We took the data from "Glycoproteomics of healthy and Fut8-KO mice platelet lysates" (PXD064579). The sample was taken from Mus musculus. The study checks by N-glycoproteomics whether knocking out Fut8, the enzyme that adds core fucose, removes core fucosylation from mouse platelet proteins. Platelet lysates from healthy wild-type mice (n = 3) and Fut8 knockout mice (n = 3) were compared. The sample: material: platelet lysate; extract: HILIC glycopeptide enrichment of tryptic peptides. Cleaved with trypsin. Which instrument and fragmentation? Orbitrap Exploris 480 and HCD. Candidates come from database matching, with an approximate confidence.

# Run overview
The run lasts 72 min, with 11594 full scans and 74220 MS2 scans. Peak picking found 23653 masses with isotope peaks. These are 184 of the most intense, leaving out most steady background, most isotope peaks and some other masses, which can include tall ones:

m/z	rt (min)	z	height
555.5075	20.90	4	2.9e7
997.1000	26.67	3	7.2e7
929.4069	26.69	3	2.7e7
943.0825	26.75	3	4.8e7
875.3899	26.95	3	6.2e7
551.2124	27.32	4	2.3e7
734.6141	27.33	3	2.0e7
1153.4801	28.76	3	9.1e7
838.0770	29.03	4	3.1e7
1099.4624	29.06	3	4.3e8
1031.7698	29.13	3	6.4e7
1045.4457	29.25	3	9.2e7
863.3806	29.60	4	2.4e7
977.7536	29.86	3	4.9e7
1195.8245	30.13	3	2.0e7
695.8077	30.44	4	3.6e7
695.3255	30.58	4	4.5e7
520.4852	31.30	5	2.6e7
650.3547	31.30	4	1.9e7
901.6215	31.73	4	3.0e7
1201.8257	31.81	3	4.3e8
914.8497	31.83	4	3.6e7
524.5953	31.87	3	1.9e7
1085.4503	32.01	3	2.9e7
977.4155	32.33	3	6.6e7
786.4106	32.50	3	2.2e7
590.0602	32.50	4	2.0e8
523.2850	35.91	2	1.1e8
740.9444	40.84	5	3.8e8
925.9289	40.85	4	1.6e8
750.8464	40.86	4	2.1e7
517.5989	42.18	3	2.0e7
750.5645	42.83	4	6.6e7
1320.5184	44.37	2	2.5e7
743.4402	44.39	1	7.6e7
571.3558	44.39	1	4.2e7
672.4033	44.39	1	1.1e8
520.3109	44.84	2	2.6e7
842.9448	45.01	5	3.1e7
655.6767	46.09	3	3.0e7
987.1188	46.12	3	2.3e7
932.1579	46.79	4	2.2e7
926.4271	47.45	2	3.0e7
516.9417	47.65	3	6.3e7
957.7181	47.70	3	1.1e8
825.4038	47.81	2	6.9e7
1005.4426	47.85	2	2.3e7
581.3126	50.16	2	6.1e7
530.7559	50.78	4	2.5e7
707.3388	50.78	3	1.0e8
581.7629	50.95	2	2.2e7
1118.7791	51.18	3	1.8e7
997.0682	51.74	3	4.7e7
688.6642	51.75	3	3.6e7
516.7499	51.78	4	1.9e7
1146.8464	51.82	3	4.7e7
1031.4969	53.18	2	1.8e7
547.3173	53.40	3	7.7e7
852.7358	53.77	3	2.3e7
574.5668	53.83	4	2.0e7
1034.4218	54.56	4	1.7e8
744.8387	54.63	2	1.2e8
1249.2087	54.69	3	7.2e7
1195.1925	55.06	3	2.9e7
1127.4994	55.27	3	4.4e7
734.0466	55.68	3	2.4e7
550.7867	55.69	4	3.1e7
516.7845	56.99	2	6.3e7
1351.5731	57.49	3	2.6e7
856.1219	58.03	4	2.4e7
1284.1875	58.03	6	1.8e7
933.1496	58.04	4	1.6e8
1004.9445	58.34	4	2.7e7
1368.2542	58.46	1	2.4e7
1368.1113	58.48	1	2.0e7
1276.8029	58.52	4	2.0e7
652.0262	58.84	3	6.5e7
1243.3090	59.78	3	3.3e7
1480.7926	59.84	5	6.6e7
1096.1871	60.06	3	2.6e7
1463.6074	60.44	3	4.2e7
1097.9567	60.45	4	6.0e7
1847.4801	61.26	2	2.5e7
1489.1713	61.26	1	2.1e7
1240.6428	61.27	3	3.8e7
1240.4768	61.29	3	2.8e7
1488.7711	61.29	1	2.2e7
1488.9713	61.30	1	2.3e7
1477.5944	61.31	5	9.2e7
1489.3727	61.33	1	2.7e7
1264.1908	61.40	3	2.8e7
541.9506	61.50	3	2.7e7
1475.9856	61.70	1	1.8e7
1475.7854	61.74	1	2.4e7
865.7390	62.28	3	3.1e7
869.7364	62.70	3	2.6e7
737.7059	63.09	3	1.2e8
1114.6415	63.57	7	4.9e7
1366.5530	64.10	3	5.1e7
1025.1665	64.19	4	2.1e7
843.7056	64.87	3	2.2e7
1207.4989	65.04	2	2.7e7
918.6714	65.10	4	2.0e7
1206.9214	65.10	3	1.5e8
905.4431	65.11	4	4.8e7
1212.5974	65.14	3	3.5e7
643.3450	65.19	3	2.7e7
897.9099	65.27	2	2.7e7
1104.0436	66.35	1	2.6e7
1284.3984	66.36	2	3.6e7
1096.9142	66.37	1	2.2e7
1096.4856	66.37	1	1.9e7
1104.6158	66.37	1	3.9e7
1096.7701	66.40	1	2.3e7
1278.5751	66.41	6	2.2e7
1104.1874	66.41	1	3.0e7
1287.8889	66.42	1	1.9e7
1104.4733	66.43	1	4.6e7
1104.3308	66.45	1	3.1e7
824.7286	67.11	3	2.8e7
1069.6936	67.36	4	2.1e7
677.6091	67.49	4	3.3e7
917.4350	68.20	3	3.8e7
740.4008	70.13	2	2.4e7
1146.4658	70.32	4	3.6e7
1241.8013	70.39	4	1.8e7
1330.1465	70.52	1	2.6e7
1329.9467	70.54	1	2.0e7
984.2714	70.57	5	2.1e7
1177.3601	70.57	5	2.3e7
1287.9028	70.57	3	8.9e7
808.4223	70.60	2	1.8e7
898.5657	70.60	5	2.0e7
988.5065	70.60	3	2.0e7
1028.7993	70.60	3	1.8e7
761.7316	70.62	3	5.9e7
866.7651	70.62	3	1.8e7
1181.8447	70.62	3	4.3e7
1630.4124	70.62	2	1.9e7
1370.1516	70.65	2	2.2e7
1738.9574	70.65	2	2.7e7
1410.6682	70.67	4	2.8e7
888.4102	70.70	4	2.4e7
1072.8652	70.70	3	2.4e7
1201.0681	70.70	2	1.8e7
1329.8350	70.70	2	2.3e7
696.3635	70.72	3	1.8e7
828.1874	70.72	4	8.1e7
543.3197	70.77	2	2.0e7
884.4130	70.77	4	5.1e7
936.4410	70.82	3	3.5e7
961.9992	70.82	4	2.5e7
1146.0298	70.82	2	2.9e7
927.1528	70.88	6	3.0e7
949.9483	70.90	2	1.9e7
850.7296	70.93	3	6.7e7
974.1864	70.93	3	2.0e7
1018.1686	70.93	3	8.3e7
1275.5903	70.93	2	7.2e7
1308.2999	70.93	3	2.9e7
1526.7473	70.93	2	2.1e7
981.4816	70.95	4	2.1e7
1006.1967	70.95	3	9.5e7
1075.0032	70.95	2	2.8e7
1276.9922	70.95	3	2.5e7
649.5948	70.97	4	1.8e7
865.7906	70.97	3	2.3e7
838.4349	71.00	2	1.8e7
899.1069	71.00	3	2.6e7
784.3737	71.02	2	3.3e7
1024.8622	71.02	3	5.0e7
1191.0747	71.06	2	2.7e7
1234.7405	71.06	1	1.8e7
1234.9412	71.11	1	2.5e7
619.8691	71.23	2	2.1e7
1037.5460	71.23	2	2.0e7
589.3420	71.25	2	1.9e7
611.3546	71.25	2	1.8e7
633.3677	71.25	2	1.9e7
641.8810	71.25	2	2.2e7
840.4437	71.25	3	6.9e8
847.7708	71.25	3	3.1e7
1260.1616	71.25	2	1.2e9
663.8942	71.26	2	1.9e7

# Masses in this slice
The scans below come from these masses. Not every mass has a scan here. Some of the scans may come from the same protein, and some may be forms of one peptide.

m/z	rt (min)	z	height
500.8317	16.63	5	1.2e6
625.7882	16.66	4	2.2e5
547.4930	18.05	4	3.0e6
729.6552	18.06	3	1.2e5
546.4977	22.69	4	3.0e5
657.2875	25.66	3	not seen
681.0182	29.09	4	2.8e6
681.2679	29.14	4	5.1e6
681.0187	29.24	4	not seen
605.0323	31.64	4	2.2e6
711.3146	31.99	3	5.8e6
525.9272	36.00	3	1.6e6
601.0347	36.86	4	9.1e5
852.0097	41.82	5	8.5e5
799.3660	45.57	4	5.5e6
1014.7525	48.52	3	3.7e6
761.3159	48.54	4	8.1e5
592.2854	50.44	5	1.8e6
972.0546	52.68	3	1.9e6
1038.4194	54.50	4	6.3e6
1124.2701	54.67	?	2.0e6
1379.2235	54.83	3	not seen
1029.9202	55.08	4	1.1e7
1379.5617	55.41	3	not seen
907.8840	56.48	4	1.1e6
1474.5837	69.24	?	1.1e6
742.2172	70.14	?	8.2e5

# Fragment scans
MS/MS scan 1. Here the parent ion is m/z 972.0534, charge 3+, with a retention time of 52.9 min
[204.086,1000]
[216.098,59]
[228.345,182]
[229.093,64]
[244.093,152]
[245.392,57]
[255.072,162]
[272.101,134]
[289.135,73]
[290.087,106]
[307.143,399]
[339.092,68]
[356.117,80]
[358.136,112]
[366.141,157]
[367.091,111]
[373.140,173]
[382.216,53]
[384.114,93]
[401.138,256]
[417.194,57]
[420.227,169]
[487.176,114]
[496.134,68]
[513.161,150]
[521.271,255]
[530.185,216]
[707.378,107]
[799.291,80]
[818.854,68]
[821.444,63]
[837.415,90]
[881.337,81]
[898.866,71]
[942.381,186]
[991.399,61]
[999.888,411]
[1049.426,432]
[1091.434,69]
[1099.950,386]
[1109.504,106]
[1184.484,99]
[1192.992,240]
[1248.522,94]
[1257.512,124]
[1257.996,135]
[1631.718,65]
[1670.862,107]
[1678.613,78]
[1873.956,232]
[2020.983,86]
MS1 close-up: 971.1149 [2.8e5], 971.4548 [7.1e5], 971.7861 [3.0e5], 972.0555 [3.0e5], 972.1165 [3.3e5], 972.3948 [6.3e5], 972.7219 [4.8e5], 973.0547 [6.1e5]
Fragment annotation: 307.143 y2 +C(cam)K, 420.227 y3 +I, 521.271 y4 +T, 707.378 y6 +SV, 1109.504 y9 +C(cam)QN, 818.854 y13^2+, 898.866 y14^2+ +C(cam), 942.381 y15^2+ +S, 999.888 y16^2+ +D, 1049.426 y17^2+ +V, 1099.950 y18^2+ +T, 1192.992 y19^2+ +W, 1257.512 y20^2+ +E, 272.101 b2 +(carb)-NN, 401.138 b3 +E, 530.185 b4 +E, 289.135 y2-H2O, 1091.434 y18-NH3^2+, 1184.484 y19-NH3^2+, 1248.522 y20-H2O^2+, 255.072 b2-NH3, 384.114 b3-NH3, 513.161 b4-NH3, 799.291 b6-H2O, 373.140 a3, 216.098 int. NE-CO, 244.093 int. NE
Proposed sequence: (carb)-NNEEWTVDSC(cam)TEC(cam)HC(cam)QNSVTIC(cam)K
Conf.: possible
Protein: Thrombospondin-1 (Thbs1, P35441), if the peptide is right

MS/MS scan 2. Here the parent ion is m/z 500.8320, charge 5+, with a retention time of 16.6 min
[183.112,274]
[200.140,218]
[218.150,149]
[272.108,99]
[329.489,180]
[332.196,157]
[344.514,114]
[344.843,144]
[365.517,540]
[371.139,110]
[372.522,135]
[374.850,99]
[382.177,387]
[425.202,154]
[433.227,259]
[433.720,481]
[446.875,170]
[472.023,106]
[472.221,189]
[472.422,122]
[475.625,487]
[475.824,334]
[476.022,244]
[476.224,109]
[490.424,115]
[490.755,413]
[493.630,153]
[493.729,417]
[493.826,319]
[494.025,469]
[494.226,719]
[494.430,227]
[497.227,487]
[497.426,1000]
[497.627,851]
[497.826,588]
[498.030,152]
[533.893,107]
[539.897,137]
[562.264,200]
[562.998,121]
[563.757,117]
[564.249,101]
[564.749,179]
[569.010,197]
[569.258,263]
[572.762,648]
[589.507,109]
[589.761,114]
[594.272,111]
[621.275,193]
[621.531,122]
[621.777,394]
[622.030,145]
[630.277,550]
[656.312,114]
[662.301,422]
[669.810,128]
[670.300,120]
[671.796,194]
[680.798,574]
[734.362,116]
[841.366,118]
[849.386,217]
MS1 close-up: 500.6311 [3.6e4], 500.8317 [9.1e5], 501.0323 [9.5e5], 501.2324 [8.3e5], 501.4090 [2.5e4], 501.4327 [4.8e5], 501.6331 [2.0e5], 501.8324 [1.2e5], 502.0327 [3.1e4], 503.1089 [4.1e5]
Fragment annotation: 218.150 y2 +AK, 332.196 y3 +N, 734.362 y6 +C(cam)NK, 849.386 y7 +D, 425.202 y7^2+, 493.729 y8^2+ +H, 329.489 y8^3+, 572.762 y10^2+ +GT, 382.177 y10^3+, 630.277 y11^2+ +D, 680.798 y12^2+ +T, 539.897 y14^3+ +PC(cam), 662.301 y17^3+ +PRN, 490.755 b8^2+, 563.757 y10-H2O^2+, 564.249 y10-NH3^2+, 621.275 y11-H2O^2+, 671.796 y12-H2O^2+, 371.139 b3-NH3, 433.227 b7-H2O^2+, 433.720 b7-NH3^2+, 562.264 b9-NH3^2+, 669.810 b11-H2O^2+, 670.300 b11-NH3^2+, 200.140 a2, 497.227 prec-H2O^5+, 497.426 prec-NH3^5+, 497.627 prec-NH3^5+ M+1, 497.826 prec-NH3^5+ M+2, 498.030 prec-NH3^5+ M+3
Proposed sequence: QVC(cam)KPRNPC(cam)TDGTHDC(cam)NKNAK
Conf.: confident
Protein: Thrombospondin-1 (Thbs1, P35441)

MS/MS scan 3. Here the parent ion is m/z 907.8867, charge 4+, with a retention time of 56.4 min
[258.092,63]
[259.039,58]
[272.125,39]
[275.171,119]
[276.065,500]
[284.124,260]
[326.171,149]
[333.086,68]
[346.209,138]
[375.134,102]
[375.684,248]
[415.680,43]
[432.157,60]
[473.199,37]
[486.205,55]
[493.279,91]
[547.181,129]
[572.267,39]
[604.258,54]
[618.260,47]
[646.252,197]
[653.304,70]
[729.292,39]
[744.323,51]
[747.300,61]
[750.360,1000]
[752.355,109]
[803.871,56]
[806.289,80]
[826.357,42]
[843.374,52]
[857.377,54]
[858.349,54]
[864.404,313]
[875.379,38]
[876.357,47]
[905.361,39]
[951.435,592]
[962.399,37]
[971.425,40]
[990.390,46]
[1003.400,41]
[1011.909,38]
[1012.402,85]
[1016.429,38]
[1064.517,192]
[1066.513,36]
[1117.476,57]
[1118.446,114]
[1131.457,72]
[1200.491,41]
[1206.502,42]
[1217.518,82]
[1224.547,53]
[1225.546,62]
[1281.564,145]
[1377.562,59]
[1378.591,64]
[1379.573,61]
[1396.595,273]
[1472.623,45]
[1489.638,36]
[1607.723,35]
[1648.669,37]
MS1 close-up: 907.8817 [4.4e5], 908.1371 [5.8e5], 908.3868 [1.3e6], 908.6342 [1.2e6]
Fragment annotation: 275.171 y3 +GAK, 346.209 y4 +A, 493.279 y5 +F, 653.304 y6 +C(cam), 750.360 y7 +P, 375.684 y7^2+, 864.404 y8 +N, 951.435 y9 +S, 1064.517 y10 +L, 1224.547 y11 +C(cam), 1281.564 y12 +G, 1396.595 y13 +D, 803.871 y15^2+ +PI, 1206.502 y21^2+, 276.065 b2 +DC(cam), 375.134 b3 +V, 432.157 b4 +G, 547.181 b5 +D, 646.252 b6 +V, 747.300 b7 +T, 876.357 b8 +E, 990.390 b9 +N, 1118.446 b10 +Q, 1217.518 b11 +V, 1377.562 b12 +C(cam), 1011.909 b17^2+, 604.258 y11-NH3^2+, 1378.591 y13-H2O, 1379.573 y13-NH3, 875.379 y16-NH3^2+, 1117.476 y20-H2O^2+, 729.292 b7-H2O, 1200.491 b11-NH3, 1003.400 b17-NH3^2+, 258.092 int. C(cam)P, 272.125 int. VGD, 326.171 int. PID, 333.086 int. DGC(cam), 473.199 int. TENQ, 486.205 int. DC(cam)PI, 1012.402 b17^2+ M+1, 1225.546 y11 M+1
Proposed sequence: DC(cam)VGDVTENQVC(cam)NKQDC(cam)PIDGC(cam)LSNPC(cam)FAGAK
Conf.: confident
Protein: Thrombospondin-1 (Thbs1, P35441)

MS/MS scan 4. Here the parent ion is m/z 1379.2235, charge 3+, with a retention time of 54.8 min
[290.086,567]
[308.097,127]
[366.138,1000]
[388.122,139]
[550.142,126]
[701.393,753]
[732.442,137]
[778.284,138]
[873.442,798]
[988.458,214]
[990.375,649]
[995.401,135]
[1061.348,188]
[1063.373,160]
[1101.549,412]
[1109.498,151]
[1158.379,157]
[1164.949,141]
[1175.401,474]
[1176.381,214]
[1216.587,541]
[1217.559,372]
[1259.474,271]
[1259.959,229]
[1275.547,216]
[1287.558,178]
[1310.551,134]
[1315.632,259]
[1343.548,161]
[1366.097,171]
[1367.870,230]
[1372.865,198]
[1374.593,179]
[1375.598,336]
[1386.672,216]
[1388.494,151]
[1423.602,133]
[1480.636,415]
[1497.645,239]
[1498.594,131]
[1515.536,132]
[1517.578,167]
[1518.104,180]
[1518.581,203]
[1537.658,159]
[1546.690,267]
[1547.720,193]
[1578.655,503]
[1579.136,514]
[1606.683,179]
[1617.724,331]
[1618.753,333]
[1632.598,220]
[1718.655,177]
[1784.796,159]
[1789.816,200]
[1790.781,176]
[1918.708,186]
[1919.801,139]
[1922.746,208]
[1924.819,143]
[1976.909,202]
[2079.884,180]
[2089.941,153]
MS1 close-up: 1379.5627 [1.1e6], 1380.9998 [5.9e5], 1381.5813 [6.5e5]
Fragment annotation: 701.393 y6, 873.442 y8 +GD, 988.458 y9 +D, 1101.549 y10 +I, 1216.587 y11 +D, 1315.632 y12 +V, 1386.672 y13 +A, 1546.690 y14 +C(cam), 1617.724 y15 +A, 1789.816 y17 +GD, 2089.941 y20 +NGE, 1109.498 y21^2+ +K, 1217.559 y23^2+ +TD, 1310.551 y25^2+ +AD, 1374.593 y26^2+ +Q, 1480.636 y28^2+ +PD, 1537.658 y29^2+ +N, 550.142 b4, 1061.348 b8, 1175.401 b9 +N, 1515.536 b12 +PDQ, 1259.474 b22^2+, 1517.578 b27^2+, 1366.097 y26-NH3^2+, 1423.602 y27-NH3^2+, 1784.796 y33-NH3^2+, 1158.379 b9-NH3, 1164.949 b20-NH3^2+, 1372.865 prec-H2O^3+
Proposed sequence: C(cam)DNC(cam)PYNHNPDQADTDKNGEGDAC(cam)AVDIDGDGILNER with an M+1 precursor
Conf.: likely
Other possibilities: C(cam)DNC(cam)PYNHN(deam)PDQADTDKNGEGDAC(cam)AVDIDGDGILNER, unlikely
Protein: Thrombospondin-1 (Thbs1, P35441)

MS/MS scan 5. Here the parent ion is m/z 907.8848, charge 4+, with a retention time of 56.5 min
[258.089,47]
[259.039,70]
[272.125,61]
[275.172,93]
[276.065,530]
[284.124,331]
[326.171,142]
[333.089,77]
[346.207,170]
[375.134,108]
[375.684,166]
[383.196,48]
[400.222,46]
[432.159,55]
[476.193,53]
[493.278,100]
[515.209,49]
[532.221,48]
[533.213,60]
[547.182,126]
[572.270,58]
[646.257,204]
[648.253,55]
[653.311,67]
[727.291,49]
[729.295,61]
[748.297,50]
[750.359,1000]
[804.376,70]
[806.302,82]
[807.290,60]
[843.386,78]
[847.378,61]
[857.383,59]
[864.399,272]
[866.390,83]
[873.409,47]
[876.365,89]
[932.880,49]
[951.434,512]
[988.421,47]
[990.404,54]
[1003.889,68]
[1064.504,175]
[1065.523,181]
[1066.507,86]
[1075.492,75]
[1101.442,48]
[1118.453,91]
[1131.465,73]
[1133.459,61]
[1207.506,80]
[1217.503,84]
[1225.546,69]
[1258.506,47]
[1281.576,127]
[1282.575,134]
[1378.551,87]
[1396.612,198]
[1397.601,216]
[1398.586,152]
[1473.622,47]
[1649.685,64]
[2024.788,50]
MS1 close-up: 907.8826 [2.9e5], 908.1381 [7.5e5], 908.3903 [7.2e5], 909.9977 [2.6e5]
Same precursor as scan 3 and at about the same time. Shared peaks include that scan's y6, y7, y7^2+, y8, y9, y10, y12 and y13.
Fragment annotation: 275.172 y3 +GAK, 346.207 y4 +A, 493.278 y5 +F, 653.311 y6 +C(cam), 750.359 y7 +P, 375.684 y7^2+, 864.399 y8 +N, 951.434 y9 +S, 1064.504 y10 +L, 1281.576 y12 +GC(cam), 1396.612 y13 +D, 276.065 b2 +DC(cam), 375.134 b3 +V, 432.159 b4 +G, 547.182 b5 +D, 646.257 b6 +V, 1118.453 b10, 1217.503 b11 +V, 847.378 y8-NH3, 1207.506 y11-NH3, 932.880 y17-NH3^2+, 729.295 b7-H2O, 258.089 int. C(cam)P, 272.125 int. VGD, 326.171 int. PID, 333.089 int. DGC(cam), 383.196 int. PIDG, 476.193 int. PC(cam)FA, 532.221 int. KQDC(cam), 1282.575 y12 M+1
Proposed sequence: DC(cam)VGDVTENQVC(cam)NKQDC(cam)PIDGC(cam)LSNPC(cam)FAGAK
Conf.: confident
Protein: Thrombospondin-1 (Thbs1, P35441)

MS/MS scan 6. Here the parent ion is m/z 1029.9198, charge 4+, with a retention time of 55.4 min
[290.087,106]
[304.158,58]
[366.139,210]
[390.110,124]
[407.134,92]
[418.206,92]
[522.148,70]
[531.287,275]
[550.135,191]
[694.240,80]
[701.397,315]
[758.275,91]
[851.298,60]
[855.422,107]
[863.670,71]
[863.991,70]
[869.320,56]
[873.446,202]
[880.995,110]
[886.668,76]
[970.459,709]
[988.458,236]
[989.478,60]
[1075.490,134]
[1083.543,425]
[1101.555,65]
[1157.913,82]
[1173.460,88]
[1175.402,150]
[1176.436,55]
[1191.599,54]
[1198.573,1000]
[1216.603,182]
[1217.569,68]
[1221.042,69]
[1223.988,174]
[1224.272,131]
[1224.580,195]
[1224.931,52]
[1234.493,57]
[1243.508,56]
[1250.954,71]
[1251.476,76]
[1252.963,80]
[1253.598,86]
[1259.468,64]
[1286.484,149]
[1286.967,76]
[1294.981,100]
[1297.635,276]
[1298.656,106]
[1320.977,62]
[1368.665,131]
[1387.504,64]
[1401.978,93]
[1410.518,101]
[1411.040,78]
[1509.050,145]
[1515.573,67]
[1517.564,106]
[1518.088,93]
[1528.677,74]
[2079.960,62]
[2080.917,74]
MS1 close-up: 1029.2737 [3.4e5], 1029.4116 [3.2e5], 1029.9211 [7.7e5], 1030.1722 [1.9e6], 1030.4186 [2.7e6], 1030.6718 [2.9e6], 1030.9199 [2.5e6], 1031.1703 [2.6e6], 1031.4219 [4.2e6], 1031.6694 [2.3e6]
Fragment annotation: nothing assigned
Proposed sequence: not identified

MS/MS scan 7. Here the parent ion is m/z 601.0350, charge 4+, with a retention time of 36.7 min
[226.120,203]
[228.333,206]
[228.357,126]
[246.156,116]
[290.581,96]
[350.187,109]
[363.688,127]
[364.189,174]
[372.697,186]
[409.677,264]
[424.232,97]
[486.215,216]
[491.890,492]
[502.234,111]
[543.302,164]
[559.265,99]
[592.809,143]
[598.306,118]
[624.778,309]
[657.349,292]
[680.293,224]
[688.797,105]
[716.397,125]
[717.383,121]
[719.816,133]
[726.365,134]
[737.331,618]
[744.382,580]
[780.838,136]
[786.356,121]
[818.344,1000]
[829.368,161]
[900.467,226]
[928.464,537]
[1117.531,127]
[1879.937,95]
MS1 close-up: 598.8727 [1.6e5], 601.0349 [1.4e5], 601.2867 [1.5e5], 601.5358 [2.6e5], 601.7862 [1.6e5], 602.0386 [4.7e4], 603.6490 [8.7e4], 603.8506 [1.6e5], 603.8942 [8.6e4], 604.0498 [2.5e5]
Fragment annotation: 246.156 y2 +AR, 818.344 y7, 409.677 y7^2+, 502.234 y9^2+ +GK, 624.778 y11^2+ +MN, 688.797 y12^2+ +Q, 737.331 y13^2+ +P, 491.890 y13^3+, 780.838 y14^2+ +S, 829.368 y15^2+ +P, 543.302 b4, 657.349 b5 +N, 744.382 b6 +S, 372.697 b6^2+, 928.464 b8 +PS, 680.293 y12-NH3^2+, 726.365 b6-H2O, 363.688 b6-H2O^2+, 900.467 a8, 226.120 int. PQ
Proposed sequence: IRLC(cam)NSPSPQMNGKPC(cam)EGEAR
Conf.: confident
Protein: Thrombospondin-1 (Thbs1, P35441)

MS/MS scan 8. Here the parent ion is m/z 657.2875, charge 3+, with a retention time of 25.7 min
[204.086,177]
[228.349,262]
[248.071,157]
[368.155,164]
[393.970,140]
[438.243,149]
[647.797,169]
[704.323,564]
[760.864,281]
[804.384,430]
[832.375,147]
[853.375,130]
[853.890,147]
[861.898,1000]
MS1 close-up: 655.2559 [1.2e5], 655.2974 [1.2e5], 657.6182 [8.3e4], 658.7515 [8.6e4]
Fragment annotation: 704.323 y12^2+, 760.864 y13^2+ +L, 804.384 y14^2+ +S, 861.898 y15^2+ +D, 248.071 b2 +SC(cam)
Proposed sequence: SC(cam)DSLNNRC(cam)EGSSVQTR
Conf.: probable
Protein: Thrombospondin-1 (Thbs1, P35441)

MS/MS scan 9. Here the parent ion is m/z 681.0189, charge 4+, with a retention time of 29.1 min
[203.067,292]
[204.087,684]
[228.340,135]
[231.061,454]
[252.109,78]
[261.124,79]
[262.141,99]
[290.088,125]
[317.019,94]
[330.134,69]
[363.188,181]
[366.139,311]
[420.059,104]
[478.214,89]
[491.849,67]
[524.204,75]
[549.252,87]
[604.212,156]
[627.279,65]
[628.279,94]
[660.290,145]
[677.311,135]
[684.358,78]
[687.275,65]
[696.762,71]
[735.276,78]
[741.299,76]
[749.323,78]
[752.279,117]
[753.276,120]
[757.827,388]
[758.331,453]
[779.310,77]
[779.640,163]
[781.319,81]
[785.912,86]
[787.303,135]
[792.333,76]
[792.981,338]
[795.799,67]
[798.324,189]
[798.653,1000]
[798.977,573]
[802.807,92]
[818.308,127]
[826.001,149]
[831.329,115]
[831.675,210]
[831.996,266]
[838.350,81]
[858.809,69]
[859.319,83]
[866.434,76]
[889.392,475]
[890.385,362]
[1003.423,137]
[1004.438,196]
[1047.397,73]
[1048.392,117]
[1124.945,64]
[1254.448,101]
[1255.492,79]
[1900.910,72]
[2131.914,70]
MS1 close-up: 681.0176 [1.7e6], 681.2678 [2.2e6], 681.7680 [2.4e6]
Fragment annotation: 262.141 y2 +DK, 363.188 y3 +T, 478.214 y4 +D, 549.252 y5 +A, 677.311 y6 +Q, 792.333 y7 +D, 889.392 y8 +P, 1003.423 y9 +N, 757.827 y13^2+, 231.061 b2 +DD, 330.134 b3 +V, 818.308 b7, 1047.397 b9 +DN, 604.212 b10^2+ +C(cam), 660.290 y6-NH3, 749.323 y13-NH3^2+, 203.067 a2, 758.331 y13^2+ M+1
Proposed sequence: DDVGDRC(cam)DNC(cam)PYNHNPDQADTDK
Conf.: confident
Protein: Thrombospondin-1 (Thbs1, P35441)

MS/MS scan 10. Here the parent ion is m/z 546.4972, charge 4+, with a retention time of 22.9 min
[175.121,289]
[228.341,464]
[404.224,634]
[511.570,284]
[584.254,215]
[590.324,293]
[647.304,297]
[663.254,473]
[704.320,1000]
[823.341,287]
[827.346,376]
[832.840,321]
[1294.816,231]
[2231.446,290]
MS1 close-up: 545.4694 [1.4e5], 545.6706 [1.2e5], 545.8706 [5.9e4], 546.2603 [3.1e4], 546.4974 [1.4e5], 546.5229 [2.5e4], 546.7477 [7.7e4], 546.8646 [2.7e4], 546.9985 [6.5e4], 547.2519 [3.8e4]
Fragment annotation: 175.121 y1 +R, 404.224 y3 +QT, 590.324 y5 +SV, 647.304 y11^2+, 704.320 y12^2+ +N, 663.254 b6
Proposed sequence: GRSC(cam)DSLNNRC(cam)EGSSVQTR
Conf.: probable
Protein: Thrombospondin-1 (Thbs1, P35441)

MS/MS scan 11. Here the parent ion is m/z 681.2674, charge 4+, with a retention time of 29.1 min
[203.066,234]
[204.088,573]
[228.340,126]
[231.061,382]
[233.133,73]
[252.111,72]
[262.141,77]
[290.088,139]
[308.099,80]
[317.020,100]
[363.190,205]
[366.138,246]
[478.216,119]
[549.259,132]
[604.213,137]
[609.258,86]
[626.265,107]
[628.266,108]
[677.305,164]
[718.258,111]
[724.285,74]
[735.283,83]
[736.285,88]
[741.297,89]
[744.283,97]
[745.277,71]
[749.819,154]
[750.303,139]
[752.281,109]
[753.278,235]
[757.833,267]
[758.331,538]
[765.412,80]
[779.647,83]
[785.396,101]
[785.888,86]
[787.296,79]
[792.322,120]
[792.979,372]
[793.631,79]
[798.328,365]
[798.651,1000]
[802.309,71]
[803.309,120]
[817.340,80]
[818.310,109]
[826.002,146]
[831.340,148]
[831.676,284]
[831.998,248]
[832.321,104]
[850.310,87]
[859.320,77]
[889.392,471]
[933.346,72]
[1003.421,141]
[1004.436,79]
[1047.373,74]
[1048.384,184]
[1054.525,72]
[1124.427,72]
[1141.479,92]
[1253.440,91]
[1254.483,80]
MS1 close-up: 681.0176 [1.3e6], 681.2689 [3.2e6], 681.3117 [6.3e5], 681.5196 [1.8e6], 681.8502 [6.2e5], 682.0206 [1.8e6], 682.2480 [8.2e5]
Against scan 9, the neutral mass is about 0.99 Da heavier. The peaks in common include that scan's b9, b10^2+, y2, y3, y4, y5, y6 and y8. Shifted by that mass, divided by the ion's charge: scan 9's y9 to 1004.436, y13^2+ to 758.331.
Fragment annotation: 262.141 y2 +DK, 363.190 y3 +T, 478.216 y4 +D, 549.259 y5 +A, 677.305 y6 +Q, 889.392 y8 +PD, 1004.436 y9 +N(deam), 1141.479 y10 +H, 628.266 y11^2+ +N, 758.331 y13^2+ +PY, 798.328 y20^3+, 831.340 y21^3+ +V, 231.061 b2 +DD, 818.310 b7, 933.346 b8 +D, 1047.373 b9 +N, 604.213 b10^2+ +C(cam), 787.296 b20^3+, 859.320 b22^3+ +TD, 749.819 y13-NH3^2+, 203.066 a2, 831.676 y21^3+ M+1
Proposed sequence: DDVGDRC(cam)DNC(cam)PYNHN(deam)PDQADTDK
Conf.: likely
Other possibilities: DDVGDRC(cam)DNC(cam)PYNHNPDQADTDK with an M+1 precursor, unlikely; DDVGDRC(cam)DNC(cam)PYN(deam)HNPDQADTDK, unlikely
Protein: Thrombospondin-1 (Thbs1, P35441)

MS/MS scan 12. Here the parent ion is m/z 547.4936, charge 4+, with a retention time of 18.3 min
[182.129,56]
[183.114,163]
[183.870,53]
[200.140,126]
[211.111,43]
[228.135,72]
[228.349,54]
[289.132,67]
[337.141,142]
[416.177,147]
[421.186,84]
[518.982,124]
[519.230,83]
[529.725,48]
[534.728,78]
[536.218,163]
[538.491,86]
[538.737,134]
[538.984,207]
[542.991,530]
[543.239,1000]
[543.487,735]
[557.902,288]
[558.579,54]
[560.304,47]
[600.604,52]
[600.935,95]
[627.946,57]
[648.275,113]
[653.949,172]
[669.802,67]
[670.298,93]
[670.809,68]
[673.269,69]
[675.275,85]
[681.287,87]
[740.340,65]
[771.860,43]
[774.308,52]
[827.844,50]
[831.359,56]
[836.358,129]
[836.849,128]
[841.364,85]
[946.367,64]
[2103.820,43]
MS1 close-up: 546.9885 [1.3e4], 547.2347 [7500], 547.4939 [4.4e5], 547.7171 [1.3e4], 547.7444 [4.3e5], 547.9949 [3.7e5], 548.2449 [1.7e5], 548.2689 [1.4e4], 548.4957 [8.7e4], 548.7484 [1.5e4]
Against scan 2, this peptide measures about 313.18 Da lighter. Shifted by that mass, divided by the ion's charge: that scan's y6 to 421.186 (y3 here), y7 to 536.218 (y4 here), y8^2+ to 337.141 (y5^2+ here), y10^2+ to 416.177 (y7^2+ here), y17^3+ to 557.902 (y14^3+ here).
Fragment annotation: 421.186 y3 +C(cam)NK, 536.218 y4 +D, 673.269 y5 +H, 337.141 y5^2+, 774.308 y6 +T, 416.177 y7^2+ +G, 946.367 y8 +D, 836.358 y14^2+, 557.902 y14^3+, 600.604 y15^3+ +K, 653.949 y16^3+ +C(cam), 228.135 b2 +QV, 827.844 y14-NH3^2+, 211.111 b2-NH3, 669.802 b11-H2O^2+, 670.298 b11-NH3^2+, 200.140 a2, 542.991 prec-H2O^4+, 543.239 prec-NH3^4+, 289.132 int. C(cam)K, 543.487 prec-NH3^4+ M+1, 600.935 y15^3+ M+1
Proposed sequence: QVC(cam)KPRNPC(cam)TDGTHDC(cam)NK
Conf.: confident
Protein: Thrombospondin-1 (Thbs1, P35441)

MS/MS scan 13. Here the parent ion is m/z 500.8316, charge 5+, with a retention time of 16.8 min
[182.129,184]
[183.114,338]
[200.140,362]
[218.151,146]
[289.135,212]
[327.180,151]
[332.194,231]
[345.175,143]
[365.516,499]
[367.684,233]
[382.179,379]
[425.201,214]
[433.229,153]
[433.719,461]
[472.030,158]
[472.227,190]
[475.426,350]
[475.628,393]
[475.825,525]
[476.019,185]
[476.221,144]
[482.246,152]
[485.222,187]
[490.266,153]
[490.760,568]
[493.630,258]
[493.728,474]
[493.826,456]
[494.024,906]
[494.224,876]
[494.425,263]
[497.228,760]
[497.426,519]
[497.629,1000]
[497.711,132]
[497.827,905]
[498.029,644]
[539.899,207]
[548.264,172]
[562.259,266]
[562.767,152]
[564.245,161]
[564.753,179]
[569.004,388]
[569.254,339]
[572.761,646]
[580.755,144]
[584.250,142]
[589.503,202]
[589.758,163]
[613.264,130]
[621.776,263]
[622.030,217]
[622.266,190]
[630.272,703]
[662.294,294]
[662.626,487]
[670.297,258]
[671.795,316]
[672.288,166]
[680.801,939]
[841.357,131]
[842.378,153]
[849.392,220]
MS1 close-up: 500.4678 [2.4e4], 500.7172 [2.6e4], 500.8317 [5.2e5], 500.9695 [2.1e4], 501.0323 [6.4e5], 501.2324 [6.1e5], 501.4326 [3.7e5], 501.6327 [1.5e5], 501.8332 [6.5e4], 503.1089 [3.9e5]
Same precursor as scan 2 and at about the same time. The peaks in common include that scan's y7^2+, y8^2+, y10^2+, y10^3+, y11^2+, y12^2+, y14^3+ and y17^3+.
Fragment annotation: 218.151 y2 +AK, 332.194 y3 +N, 367.684 y6^2+ +C(cam)NK, 849.392 y7 +D, 425.201 y7^2+, 493.728 y8^2+ +H, 572.761 y10^2+ +GT, 382.179 y10^3+, 630.272 y11^2+ +D, 680.801 y12^2+ +T, 539.899 y14^3+ +PC(cam), 662.294 y17^3+ +PRN, 490.760 b8^2+, 485.222 y8-NH3^2+, 564.245 y10-NH3^2+, 671.795 y12-H2O^2+, 672.288 y12-NH3^2+, 433.229 b7-H2O^2+, 433.719 b7-NH3^2+, 482.246 b8-NH3^2+, 562.259 b9-NH3^2+, 670.297 b11-NH3^2+, 200.140 a2, 497.228 prec-H2O^5+, 497.426 prec-NH3^5+, 289.135 int. C(cam)K, 497.629 prec-NH3^5+ M+1, 497.827 prec-NH3^5+ M+2, 498.029 prec-NH3^5+ M+3, 662.626 y17^3+ M+1
Proposed sequence: QVC(cam)KPRNPC(cam)TDGTHDC(cam)NKNAK
Conf.: confident
Protein: Thrombospondin-1 (Thbs1, P35441)

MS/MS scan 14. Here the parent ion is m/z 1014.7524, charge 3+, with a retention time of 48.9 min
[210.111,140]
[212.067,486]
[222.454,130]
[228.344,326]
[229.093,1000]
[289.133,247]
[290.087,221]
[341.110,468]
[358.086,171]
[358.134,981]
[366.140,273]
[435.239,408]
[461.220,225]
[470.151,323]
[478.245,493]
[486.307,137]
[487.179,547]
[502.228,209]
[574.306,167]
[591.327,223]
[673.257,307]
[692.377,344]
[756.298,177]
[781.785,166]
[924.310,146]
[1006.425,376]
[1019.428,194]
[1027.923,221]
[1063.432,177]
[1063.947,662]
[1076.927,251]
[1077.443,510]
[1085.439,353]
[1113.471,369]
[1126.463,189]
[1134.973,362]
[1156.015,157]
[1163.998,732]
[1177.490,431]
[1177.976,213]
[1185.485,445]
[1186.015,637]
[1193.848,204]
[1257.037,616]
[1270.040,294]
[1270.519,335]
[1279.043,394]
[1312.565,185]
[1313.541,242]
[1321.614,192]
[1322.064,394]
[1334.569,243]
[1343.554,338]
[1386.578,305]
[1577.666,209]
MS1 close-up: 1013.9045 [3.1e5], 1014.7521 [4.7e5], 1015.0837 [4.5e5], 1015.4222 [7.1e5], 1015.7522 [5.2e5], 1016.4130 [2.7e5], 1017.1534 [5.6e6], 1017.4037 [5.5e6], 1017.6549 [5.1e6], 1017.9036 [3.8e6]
Fragment annotation: 478.245 y3 +C(cam)K(carb)K, 591.327 y4 +I, 692.377 y5 +T, 1027.923 y16^2+, 1085.439 y17^2+ +D, 1134.973 y18^2+ +V, 1185.485 y19^2+ +T, 229.093 b2 +NN, 358.134 b3 +E, 487.179 b4 +E, 673.257 b5 +W, 461.220 y3-NH3, 574.306 y4-NH3, 1019.428 y16-NH3^2+, 1076.927 y17-NH3^2+, 1126.463 y18-NH3^2+, 1270.040 y20-NH3^2+, 1334.569 y21-NH3^2+, 212.067 b2-NH3, 341.110 b3-NH3, 470.151 b4-NH3, 756.298 b6-H2O, 502.228 int. WTVD
Proposed sequence: NNEEWTVDSC(cam)TEC(cam)HC(cam)QNSVTIC(cam)K(carb)K
Conf.: possible
Protein: Thrombospondin-1 (Thbs1, P35441), if the peptide is right

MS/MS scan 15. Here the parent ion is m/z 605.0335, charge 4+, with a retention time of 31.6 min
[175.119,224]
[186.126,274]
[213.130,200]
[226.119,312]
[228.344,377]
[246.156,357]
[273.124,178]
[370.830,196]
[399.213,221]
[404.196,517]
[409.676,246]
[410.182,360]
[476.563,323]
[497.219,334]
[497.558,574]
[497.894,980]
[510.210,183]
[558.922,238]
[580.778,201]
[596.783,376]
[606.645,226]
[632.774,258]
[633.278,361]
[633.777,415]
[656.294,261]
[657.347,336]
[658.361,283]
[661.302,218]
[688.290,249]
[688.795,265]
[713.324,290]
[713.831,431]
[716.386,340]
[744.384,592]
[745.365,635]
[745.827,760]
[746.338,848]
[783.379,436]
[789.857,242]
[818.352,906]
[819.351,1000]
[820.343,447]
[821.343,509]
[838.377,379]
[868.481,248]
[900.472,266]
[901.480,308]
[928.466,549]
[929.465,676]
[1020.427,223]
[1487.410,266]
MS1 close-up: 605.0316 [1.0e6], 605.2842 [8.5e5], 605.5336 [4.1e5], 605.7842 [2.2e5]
Against scan 7, the neutral mass is about 15.99 Da heavier. Recurring here: that scan's b5, b6, b8, y2, y7 and y7^2+. Shifted by that mass, divided by the ion's charge: scan 7's y11^2+ to 632.774, y13^3+ to 497.219.
Fragment annotation: 175.119 y1 +R, 246.156 y2 +A, 818.352 y7, 409.676 y7^2+, 632.774 y11^2+, 497.219 y13^3+ +PQ, 657.347 b5, 744.384 b6 +S, 928.466 b8 +PS, 688.290 y12-NH3^2+, 716.386 a6, 900.472 a8, 497.558 y13^3+ M+1, 497.894 y13^3+ M+2, 633.278 y11^2+ M+1, 633.777 y11^2+ M+2, 688.795 y12-NH3^2+ M+1
Proposed sequence: IRLC(cam)NSPSPQM(ox)NGKPC(cam)EGEAR
Conf.: probable
Protein: Thrombospondin-1 (Thbs1, P35441)

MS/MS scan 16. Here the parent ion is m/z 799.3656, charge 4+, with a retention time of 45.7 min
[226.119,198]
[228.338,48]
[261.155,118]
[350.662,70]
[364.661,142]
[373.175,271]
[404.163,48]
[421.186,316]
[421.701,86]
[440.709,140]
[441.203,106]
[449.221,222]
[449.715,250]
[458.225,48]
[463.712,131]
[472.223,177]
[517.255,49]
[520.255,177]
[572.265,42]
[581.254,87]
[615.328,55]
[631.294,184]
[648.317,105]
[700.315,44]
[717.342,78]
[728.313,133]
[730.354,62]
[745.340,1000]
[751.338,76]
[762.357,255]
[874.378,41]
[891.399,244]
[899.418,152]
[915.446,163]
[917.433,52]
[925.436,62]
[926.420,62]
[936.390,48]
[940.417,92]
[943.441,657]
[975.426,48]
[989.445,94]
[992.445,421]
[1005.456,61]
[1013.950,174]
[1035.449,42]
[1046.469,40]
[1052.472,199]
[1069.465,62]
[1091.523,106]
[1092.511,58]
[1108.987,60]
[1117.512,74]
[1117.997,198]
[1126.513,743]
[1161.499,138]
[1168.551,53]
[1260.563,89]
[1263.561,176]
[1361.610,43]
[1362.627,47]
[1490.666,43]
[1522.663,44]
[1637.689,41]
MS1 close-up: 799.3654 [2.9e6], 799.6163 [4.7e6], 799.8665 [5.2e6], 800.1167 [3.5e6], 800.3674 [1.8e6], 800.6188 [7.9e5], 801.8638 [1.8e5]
Fragment annotation: 261.155 y2 +NK, 421.186 y3 +C(cam), 520.255 y4 +V, 648.317 y5 +Q, 762.357 y6 +N, 891.399 y7 +E, 992.445 y8 +T, 1091.523 y9 +V, 1263.561 y11 +GD, 1362.627 y12 +V, 1522.663 y13 +C(cam), 1637.689 y14 +D, 940.417 y17^2+ +GGK, 1013.950 y18^2+ +F, 1126.513 y20^2+ +PQ, 751.338 y20^3+, 517.255 b4, 631.294 b5 +N, 745.340 b6 +N, 373.175 b6^2+, 421.701 b7^2+ +P, 943.441 b8 +T, 472.223 b8^2+, 1168.551 b10 +PQ, 1052.472 b19^2+, 404.163 y3-NH3, 874.378 y7-NH3, 975.426 y8-NH3, 1069.465 y19-NH3^2+, 1117.512 y20-H2O^2+, 1117.997 y20-NH3^2+, 728.313 b6-NH3, 364.661 b6-NH3^2+, 926.420 b8-NH3, 463.712 b8-NH3^2+, 717.342 a6, 915.446 a8, 226.119 int. PQ, 615.328 int. PQFGGK
Proposed sequence: SRLC(cam)NNPTPQFGGKDC(cam)VGDVTENQVC(cam)NK
Conf.: confident
Protein: Thrombospondin-1 (Thbs1, P35441)

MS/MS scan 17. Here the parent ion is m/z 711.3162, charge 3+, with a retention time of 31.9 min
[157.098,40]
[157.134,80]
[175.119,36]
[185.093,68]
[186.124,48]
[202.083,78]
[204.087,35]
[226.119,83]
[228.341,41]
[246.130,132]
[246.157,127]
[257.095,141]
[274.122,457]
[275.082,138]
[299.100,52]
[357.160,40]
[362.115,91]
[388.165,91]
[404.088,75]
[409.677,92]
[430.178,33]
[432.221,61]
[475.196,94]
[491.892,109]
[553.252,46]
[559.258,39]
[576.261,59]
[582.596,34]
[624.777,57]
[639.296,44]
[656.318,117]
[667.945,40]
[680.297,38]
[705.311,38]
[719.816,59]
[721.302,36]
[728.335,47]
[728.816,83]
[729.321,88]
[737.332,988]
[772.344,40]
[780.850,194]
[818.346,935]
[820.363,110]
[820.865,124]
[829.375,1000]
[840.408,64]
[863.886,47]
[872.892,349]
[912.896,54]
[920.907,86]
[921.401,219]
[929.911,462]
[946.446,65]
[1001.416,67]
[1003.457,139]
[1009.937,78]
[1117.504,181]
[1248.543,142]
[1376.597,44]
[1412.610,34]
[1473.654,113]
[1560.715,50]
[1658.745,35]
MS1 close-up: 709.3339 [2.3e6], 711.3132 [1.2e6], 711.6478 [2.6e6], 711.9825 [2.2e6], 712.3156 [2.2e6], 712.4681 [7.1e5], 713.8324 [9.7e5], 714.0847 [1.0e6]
Relative to scan 7, the neutral mass is about 269.18 Da lighter. Recurring here: scan 7's y2, y7, y7^2+, y11^2+, y13^2+, y14^2+ and y15^2+. Moved by the same mass: scan 7's b4 to 274.122 (b2 here), b5 to 388.165 (b3 here), b6 to 475.196 (b4 here).
Fragment annotation: 175.119 y1 +R, 246.157 y2 +A, 432.221 y4 +GE, 818.346 y7 +PC(cam)E, 409.677 y7^2+, 946.446 y8 +K, 1003.457 y9 +G, 1117.504 y10 +N, 559.258 y10^2+, 1248.543 y11 +M, 624.777 y11^2+, 1376.597 y12 +Q, 1473.654 y13 +P, 737.332 y13^2+, 780.850 y14^2+ +S, 829.375 y15^2+ +P, 872.892 y16^2+ +S, 929.911 y17^2+ +N, 1009.937 y18^2+ +C(cam), 274.122 b2 +LC(cam), 388.165 b3 +N, 475.196 b4 +S, 680.297 y12-NH3^2+, 728.335 y13-H2O^2+, 728.816 y13-NH3^2+, 820.363 y15-H2O^2+, 820.865 y15-NH3^2+, 863.886 y16-H2O^2+, 920.907 y17-H2O^2+, 921.401 y17-NH3^2+, 1001.416 y18-NH3^2+, 246.130 a2, 705.311 prec-H2O^3+, 157.098 int. SP-CO, 185.093 int. SP, 186.124 int. GK, 202.083 int. NS, 226.119 int. PQ, 275.082 int. C(cam)N, 357.160 int. PQM, 362.115 int. C(cam)NS, 656.318 int. PQMNGK, 729.321 y13-NH3^2+ M+1
Proposed sequence: LC(cam)NSPSPQMNGKPC(cam)EGEAR
Conf.: confident
Protein: Thrombospondin-1 (Thbs1, P35441)

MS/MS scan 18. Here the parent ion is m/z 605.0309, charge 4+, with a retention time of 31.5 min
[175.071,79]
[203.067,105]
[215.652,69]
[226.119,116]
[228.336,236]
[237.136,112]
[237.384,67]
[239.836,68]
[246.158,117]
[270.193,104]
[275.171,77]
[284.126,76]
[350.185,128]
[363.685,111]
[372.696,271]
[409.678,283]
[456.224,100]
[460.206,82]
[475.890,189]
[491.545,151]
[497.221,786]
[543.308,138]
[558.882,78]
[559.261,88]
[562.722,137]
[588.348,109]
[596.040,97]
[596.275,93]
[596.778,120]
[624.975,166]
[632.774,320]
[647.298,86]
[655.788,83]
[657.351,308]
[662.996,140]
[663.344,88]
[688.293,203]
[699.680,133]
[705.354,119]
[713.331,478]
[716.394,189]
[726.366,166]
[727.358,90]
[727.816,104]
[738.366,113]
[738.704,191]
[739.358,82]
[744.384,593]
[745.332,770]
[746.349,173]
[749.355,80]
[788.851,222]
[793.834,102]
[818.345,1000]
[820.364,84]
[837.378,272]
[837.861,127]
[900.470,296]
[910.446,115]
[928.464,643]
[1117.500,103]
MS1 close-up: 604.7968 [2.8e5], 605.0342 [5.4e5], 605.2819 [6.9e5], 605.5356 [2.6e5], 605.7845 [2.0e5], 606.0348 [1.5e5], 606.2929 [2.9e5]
Same precursor as scan 15 and at about the same time. Recurring here: scan 15's b5, b6, b8, y2, y7, y7^2+, y11^2+ and y13^3+.
Fragment annotation: 246.158 y2 +AR, 818.345 y7, 409.678 y7^2+, 1117.500 y10 +NGK, 559.261 y10^2+, 632.774 y11^2+ +M(ox), 745.332 y13^2+ +PQ, 497.221 y13^3+, 788.851 y14^2+ +S, 837.378 y15^2+ +P, 270.193 b2 +IR, 543.308 b4 +LC(cam), 657.351 b5 +N, 744.384 b6 +S, 372.696 b6^2+, 928.464 b8 +PS, 688.293 y12-NH3^2+, 713.331 y13-CH4SO^2+, 726.366 b6-H2O, 727.358 b6-NH3, 363.685 b6-H2O^2+, 910.446 b8-H2O, 456.224 b8-NH3^2+, 727.816 b13-NH3^2+, 716.394 a6, 900.470 a8, 226.119 int. PQ
Proposed sequence: IRLC(cam)NSPSPQM(ox)NGKPC(cam)EGEAR
Conf.: confident
Protein: Thrombospondin-1 (Thbs1, P35441)

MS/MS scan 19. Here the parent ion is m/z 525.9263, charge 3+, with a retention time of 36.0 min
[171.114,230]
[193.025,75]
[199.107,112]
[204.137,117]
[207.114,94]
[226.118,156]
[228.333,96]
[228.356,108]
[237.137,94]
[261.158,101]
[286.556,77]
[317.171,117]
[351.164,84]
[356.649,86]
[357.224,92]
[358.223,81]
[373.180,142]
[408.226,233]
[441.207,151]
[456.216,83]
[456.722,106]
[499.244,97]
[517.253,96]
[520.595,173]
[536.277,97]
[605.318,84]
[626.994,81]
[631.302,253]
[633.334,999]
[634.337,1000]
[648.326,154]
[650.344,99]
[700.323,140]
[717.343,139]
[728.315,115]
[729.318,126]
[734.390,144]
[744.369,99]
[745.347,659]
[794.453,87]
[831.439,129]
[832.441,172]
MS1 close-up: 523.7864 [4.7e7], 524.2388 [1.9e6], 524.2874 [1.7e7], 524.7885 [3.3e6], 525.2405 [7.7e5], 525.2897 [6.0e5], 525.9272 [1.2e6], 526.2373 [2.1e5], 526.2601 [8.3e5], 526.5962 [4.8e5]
Compared with scan 16, this peptide measures about 1618.68 Da lighter. The peaks in common include scan 16's b4, b5, b6 and b6^2+. Shifted by that mass, divided by the ion's charge: scan 16's y20^2+ to 317.171 (y6^2+ here).
Fragment annotation: 204.137 y2 +GK, 261.158 y3 +G, 408.226 y4 +F, 536.277 y5 +Q, 633.334 y6 +P, 317.171 y6^2+, 734.390 y7 +T, 831.439 y8 +P, 357.224 b3 +SRL, 517.253 b4 +C(cam), 631.302 b5 +N, 745.347 b6 +N, 373.180 b6^2+, 717.343 y7-NH3, 499.244 b4-H2O, 728.315 b6-NH3, 171.114 int. PT-CO, 199.107 int. PT, 226.118 int. PQ
Proposed sequence: SRLC(cam)NNPTPQFGGK
Conf.: confident
Protein: Thrombospondin-1 (Thbs1, P35441)

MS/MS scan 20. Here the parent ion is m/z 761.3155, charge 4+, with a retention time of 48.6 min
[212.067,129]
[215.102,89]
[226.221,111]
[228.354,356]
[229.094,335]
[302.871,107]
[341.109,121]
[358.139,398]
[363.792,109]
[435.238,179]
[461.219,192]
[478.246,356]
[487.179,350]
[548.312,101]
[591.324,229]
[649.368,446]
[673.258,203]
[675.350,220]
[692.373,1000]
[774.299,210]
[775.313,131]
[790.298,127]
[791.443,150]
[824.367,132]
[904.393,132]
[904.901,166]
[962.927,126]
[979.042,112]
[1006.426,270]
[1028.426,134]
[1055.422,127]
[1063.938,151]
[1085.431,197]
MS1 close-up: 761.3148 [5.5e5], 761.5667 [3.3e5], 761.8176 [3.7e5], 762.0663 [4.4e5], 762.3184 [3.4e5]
Fragment annotation: 478.246 y3 +C(cam)K(carb)K, 591.324 y4 +I, 692.373 y5 +T, 791.443 y6 +V, 904.393 y14^2+, 1085.431 y17^2+ +DSC(cam), 229.094 b2 +NN, 358.139 b3 +E, 487.179 b4 +E, 673.258 b5 +W, 774.299 b6 +T, 461.219 y3-NH3, 675.350 y5-NH3, 212.067 b2-NH3, 341.109 b3-NH3, 215.102 int. VD, 904.901 y14^2+ M+1
Proposed sequence: NNEEWTVDSC(cam)TEC(cam)HC(cam)QNSVTIC(cam)K(carb)K
Conf.: possible
Protein: Thrombospondin-1 (Thbs1, P35441), if the peptide is right

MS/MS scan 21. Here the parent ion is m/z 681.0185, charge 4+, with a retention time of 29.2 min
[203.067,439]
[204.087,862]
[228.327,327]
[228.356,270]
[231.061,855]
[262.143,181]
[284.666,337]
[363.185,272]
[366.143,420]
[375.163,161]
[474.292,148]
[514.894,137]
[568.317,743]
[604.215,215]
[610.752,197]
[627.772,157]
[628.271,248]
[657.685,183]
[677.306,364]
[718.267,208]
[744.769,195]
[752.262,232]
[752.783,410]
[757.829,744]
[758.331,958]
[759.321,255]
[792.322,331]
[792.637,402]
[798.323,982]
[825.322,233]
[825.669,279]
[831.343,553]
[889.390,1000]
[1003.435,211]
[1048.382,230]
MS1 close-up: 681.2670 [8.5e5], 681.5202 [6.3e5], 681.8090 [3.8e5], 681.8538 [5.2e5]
The same precursor as scan 9 and at about the same time. Shared peaks include that scan's b10^2+, y2, y3, y6, y7, y8, y9 and y13^2+.
Fragment annotation: 262.143 y2 +DK, 363.185 y3 +T, 677.306 y6 +QAD, 792.322 y7 +D, 889.390 y8 +P, 1003.435 y9 +N, 627.772 y11^2+ +NH, 757.829 y13^2+ +PY, 231.061 b2 +DD, 604.215 b10^2+, 203.067 a2, 375.163 int. PYN, 758.331 y13^2+ M+1
Proposed sequence: DDVGDRC(cam)DNC(cam)PYNHNPDQADTDK
Conf.: probable
Protein: Thrombospondin-1 (Thbs1, P35441)

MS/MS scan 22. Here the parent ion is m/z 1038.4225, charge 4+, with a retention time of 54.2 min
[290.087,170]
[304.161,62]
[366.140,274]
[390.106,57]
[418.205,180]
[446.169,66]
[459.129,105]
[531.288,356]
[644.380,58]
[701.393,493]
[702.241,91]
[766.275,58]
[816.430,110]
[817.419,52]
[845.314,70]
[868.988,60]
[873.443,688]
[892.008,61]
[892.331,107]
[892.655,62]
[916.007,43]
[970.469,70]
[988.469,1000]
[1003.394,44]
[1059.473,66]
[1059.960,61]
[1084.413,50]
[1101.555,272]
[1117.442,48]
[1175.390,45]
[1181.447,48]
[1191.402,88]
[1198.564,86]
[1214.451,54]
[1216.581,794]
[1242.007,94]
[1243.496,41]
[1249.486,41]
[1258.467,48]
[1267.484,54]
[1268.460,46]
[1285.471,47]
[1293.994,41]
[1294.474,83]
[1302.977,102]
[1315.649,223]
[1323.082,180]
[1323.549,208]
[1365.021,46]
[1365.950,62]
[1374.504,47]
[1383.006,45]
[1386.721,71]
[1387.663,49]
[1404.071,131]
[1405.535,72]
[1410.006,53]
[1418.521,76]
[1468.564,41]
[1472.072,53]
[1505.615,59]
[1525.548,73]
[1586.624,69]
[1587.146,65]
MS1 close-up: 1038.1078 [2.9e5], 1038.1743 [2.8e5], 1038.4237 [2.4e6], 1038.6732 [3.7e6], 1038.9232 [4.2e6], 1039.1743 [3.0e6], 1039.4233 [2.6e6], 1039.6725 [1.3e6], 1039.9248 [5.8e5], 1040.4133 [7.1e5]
Fragment annotation: 304.161 y2 +ER, 418.205 y3 +N, 531.288 y4 +L, 644.380 y5 +I, 701.393 y6 +G, 816.430 y7 +D, 873.443 y8 +G, 988.469 y9 +D, 1101.555 y10 +I, 1216.581 y11 +D, 1315.649 y12 +V, 390.106 b3 +C(cam)DN, 1191.402 b9, 702.241 b11^2+ +PD, 766.275 b12^2+ +Q, 1181.447 b20^2+, 1267.484 b22^2+ +GD, 845.314 b22^3+, 1302.977 b23^2+ +A, 868.988 b23^3+, 1383.006 b24^2+ +C(cam), 1418.521 b25^2+ +A, 1525.548 b27^2+ +VD, 970.469 y9-H2O, 1198.564 y11-H2O, 1258.467 b22-H2O^2+, 1293.994 b23-H2O^2+, 1294.474 b23-NH3^2+, 1374.504 b24-NH3^2+, 1410.006 b25-NH3^2+, 446.169 int. C(cam)AVD
Proposed sequence: C(cam)DNC(cam)P(ox)YNHNPDQADTDKNGEGDAC(cam)AVDIDGDGILNER
Conf.: unlikely
Other possibilities: C(cam)DNC(cam)PYNHNP(ox)DQADTDKNGEGDAC(cam)AVDIDGDGILNER, unlikely; C(cam)DNC(cam)PYNH(ox)NPDQADTDKNGEGDAC(cam)AVDIDGDGILNER, unlikely
Protein: Thrombospondin-1 (Thbs1, P35441), if the peptide is right

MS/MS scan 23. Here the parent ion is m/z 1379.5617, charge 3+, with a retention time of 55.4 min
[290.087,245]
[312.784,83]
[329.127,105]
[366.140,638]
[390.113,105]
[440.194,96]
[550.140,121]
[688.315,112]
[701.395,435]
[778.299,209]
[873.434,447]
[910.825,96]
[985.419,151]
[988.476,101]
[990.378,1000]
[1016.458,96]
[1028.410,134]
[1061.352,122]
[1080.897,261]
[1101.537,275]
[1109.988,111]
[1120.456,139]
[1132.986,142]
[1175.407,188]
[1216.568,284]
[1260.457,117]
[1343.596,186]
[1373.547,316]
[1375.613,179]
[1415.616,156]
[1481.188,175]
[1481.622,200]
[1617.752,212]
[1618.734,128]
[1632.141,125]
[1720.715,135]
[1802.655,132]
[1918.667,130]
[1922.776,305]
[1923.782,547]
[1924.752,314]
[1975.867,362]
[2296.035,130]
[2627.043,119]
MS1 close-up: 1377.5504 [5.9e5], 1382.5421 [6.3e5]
Fragment annotation: 701.395 y6, 873.434 y8 +GD, 988.476 y9 +D, 1101.537 y10 +I, 1216.568 y11 +D, 1617.752 y15, 1975.867 y19, 1109.988 y21^2+ +KN(deam), 390.113 b3 +C(cam)DN, 550.140 b4 +C(cam), 1061.352 b8, 1175.407 b9 +N, 1802.655 b15, 1080.897 b18^2+ +DKN(deam), 1632.141 b29^2+, 1373.547 prec-NH3^3+
Proposed sequence: C(cam)DNC(cam)PYNHNPDQADTDKN(deam)GEGDAC(cam)AVDIDGDGILNER with an M+1 precursor
Conf.: probable
Protein: Thrombospondin-1 (Thbs1, P35441)

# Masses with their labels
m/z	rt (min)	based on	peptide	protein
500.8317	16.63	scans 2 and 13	QVC(cam)KPRNPC(cam)TDGTHDC(cam)NKNAK	Thbs1
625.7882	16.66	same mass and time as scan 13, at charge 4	QVC(cam)KPRNPC(cam)TDGTHDC(cam)NKNAK	Thbs1
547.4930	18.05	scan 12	QVC(cam)KPRNPC(cam)TDGTHDC(cam)NK	Thbs1
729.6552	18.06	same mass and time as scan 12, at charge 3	QVC(cam)KPRNPC(cam)TDGTHDC(cam)NK	Thbs1
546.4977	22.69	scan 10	GRSC(cam)DSLNNRC(cam)EGSSVQTR	Thbs1
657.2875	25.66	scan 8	SC(cam)DSLNNRC(cam)EGSSVQTR	Thbs1
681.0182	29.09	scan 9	DDVGDRC(cam)DNC(cam)PYNHNPDQADTDK	Thbs1
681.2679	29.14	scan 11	DDVGDRC(cam)DNC(cam)PYNHN(deam)PDQADTDK (modification uncertain)	Thbs1
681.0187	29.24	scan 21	DDVGDRC(cam)DNC(cam)PYNHNPDQADTDK	Thbs1
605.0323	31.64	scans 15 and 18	IRLC(cam)NSPSPQM(ox)NGKPC(cam)EGEAR	Thbs1
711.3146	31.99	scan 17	LC(cam)NSPSPQMNGKPC(cam)EGEAR	Thbs1
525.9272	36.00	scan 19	SRLC(cam)NNPTPQFGGK	Thbs1
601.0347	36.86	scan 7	IRLC(cam)NSPSPQMNGKPC(cam)EGEAR	Thbs1
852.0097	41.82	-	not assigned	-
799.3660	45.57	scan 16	SRLC(cam)NNPTPQFGGKDC(cam)VGDVTENQVC(cam)NK	Thbs1
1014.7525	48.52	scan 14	NNEEWTVDSC(cam)TEC(cam)HC(cam)QNSVTIC(cam)K(carb)K (only a guess)	Thbs1, if the peptide is right
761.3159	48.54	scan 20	NNEEWTVDSC(cam)TEC(cam)HC(cam)QNSVTIC(cam)K(carb)K (only a guess)	Thbs1, if the peptide is right
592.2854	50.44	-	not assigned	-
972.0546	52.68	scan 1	(carb)-NNEEWTVDSC(cam)TEC(cam)HC(cam)QNSVTIC(cam)K (uncertain)	Thbs1, if the peptide is right
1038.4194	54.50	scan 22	C(cam)DNC(cam)P(ox)YNHNPDQADTDKNGEGDAC(cam)AVDIDGDGILNER (only a guess)	Thbs1, if the peptide is right
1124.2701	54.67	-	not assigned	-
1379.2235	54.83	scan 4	C(cam)DNC(cam)PYNHNPDQADTDKNGEGDAC(cam)AVDIDGDGILNER with an M+1 precursor (uncertain)	Thbs1
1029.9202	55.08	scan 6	not assigned	-
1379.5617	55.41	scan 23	C(cam)DNC(cam)PYNHNPDQADTDKN(deam)GEGDAC(cam)AVDIDGDGILNER with an M+1 precursor	Thbs1
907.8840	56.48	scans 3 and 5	DC(cam)VGDVTENQVC(cam)NKQDC(cam)PIDGC(cam)LSNPC(cam)FAGAK	Thbs1
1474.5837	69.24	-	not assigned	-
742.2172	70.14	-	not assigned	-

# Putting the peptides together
- Scans 2, 3, 4, 5, 7, 8, 9, 10, 11, 12, 13, 15, 16, 17, 18, 19, 21 and 23: 11 peptides of Thrombospondin-1 (Thbs1, P35441). These scans cover residues 403-421, 459-479, 516-561, 642-662 and 768-810 of its 1170 residues. Scans 1, 14, 20 and 22 may belong here too.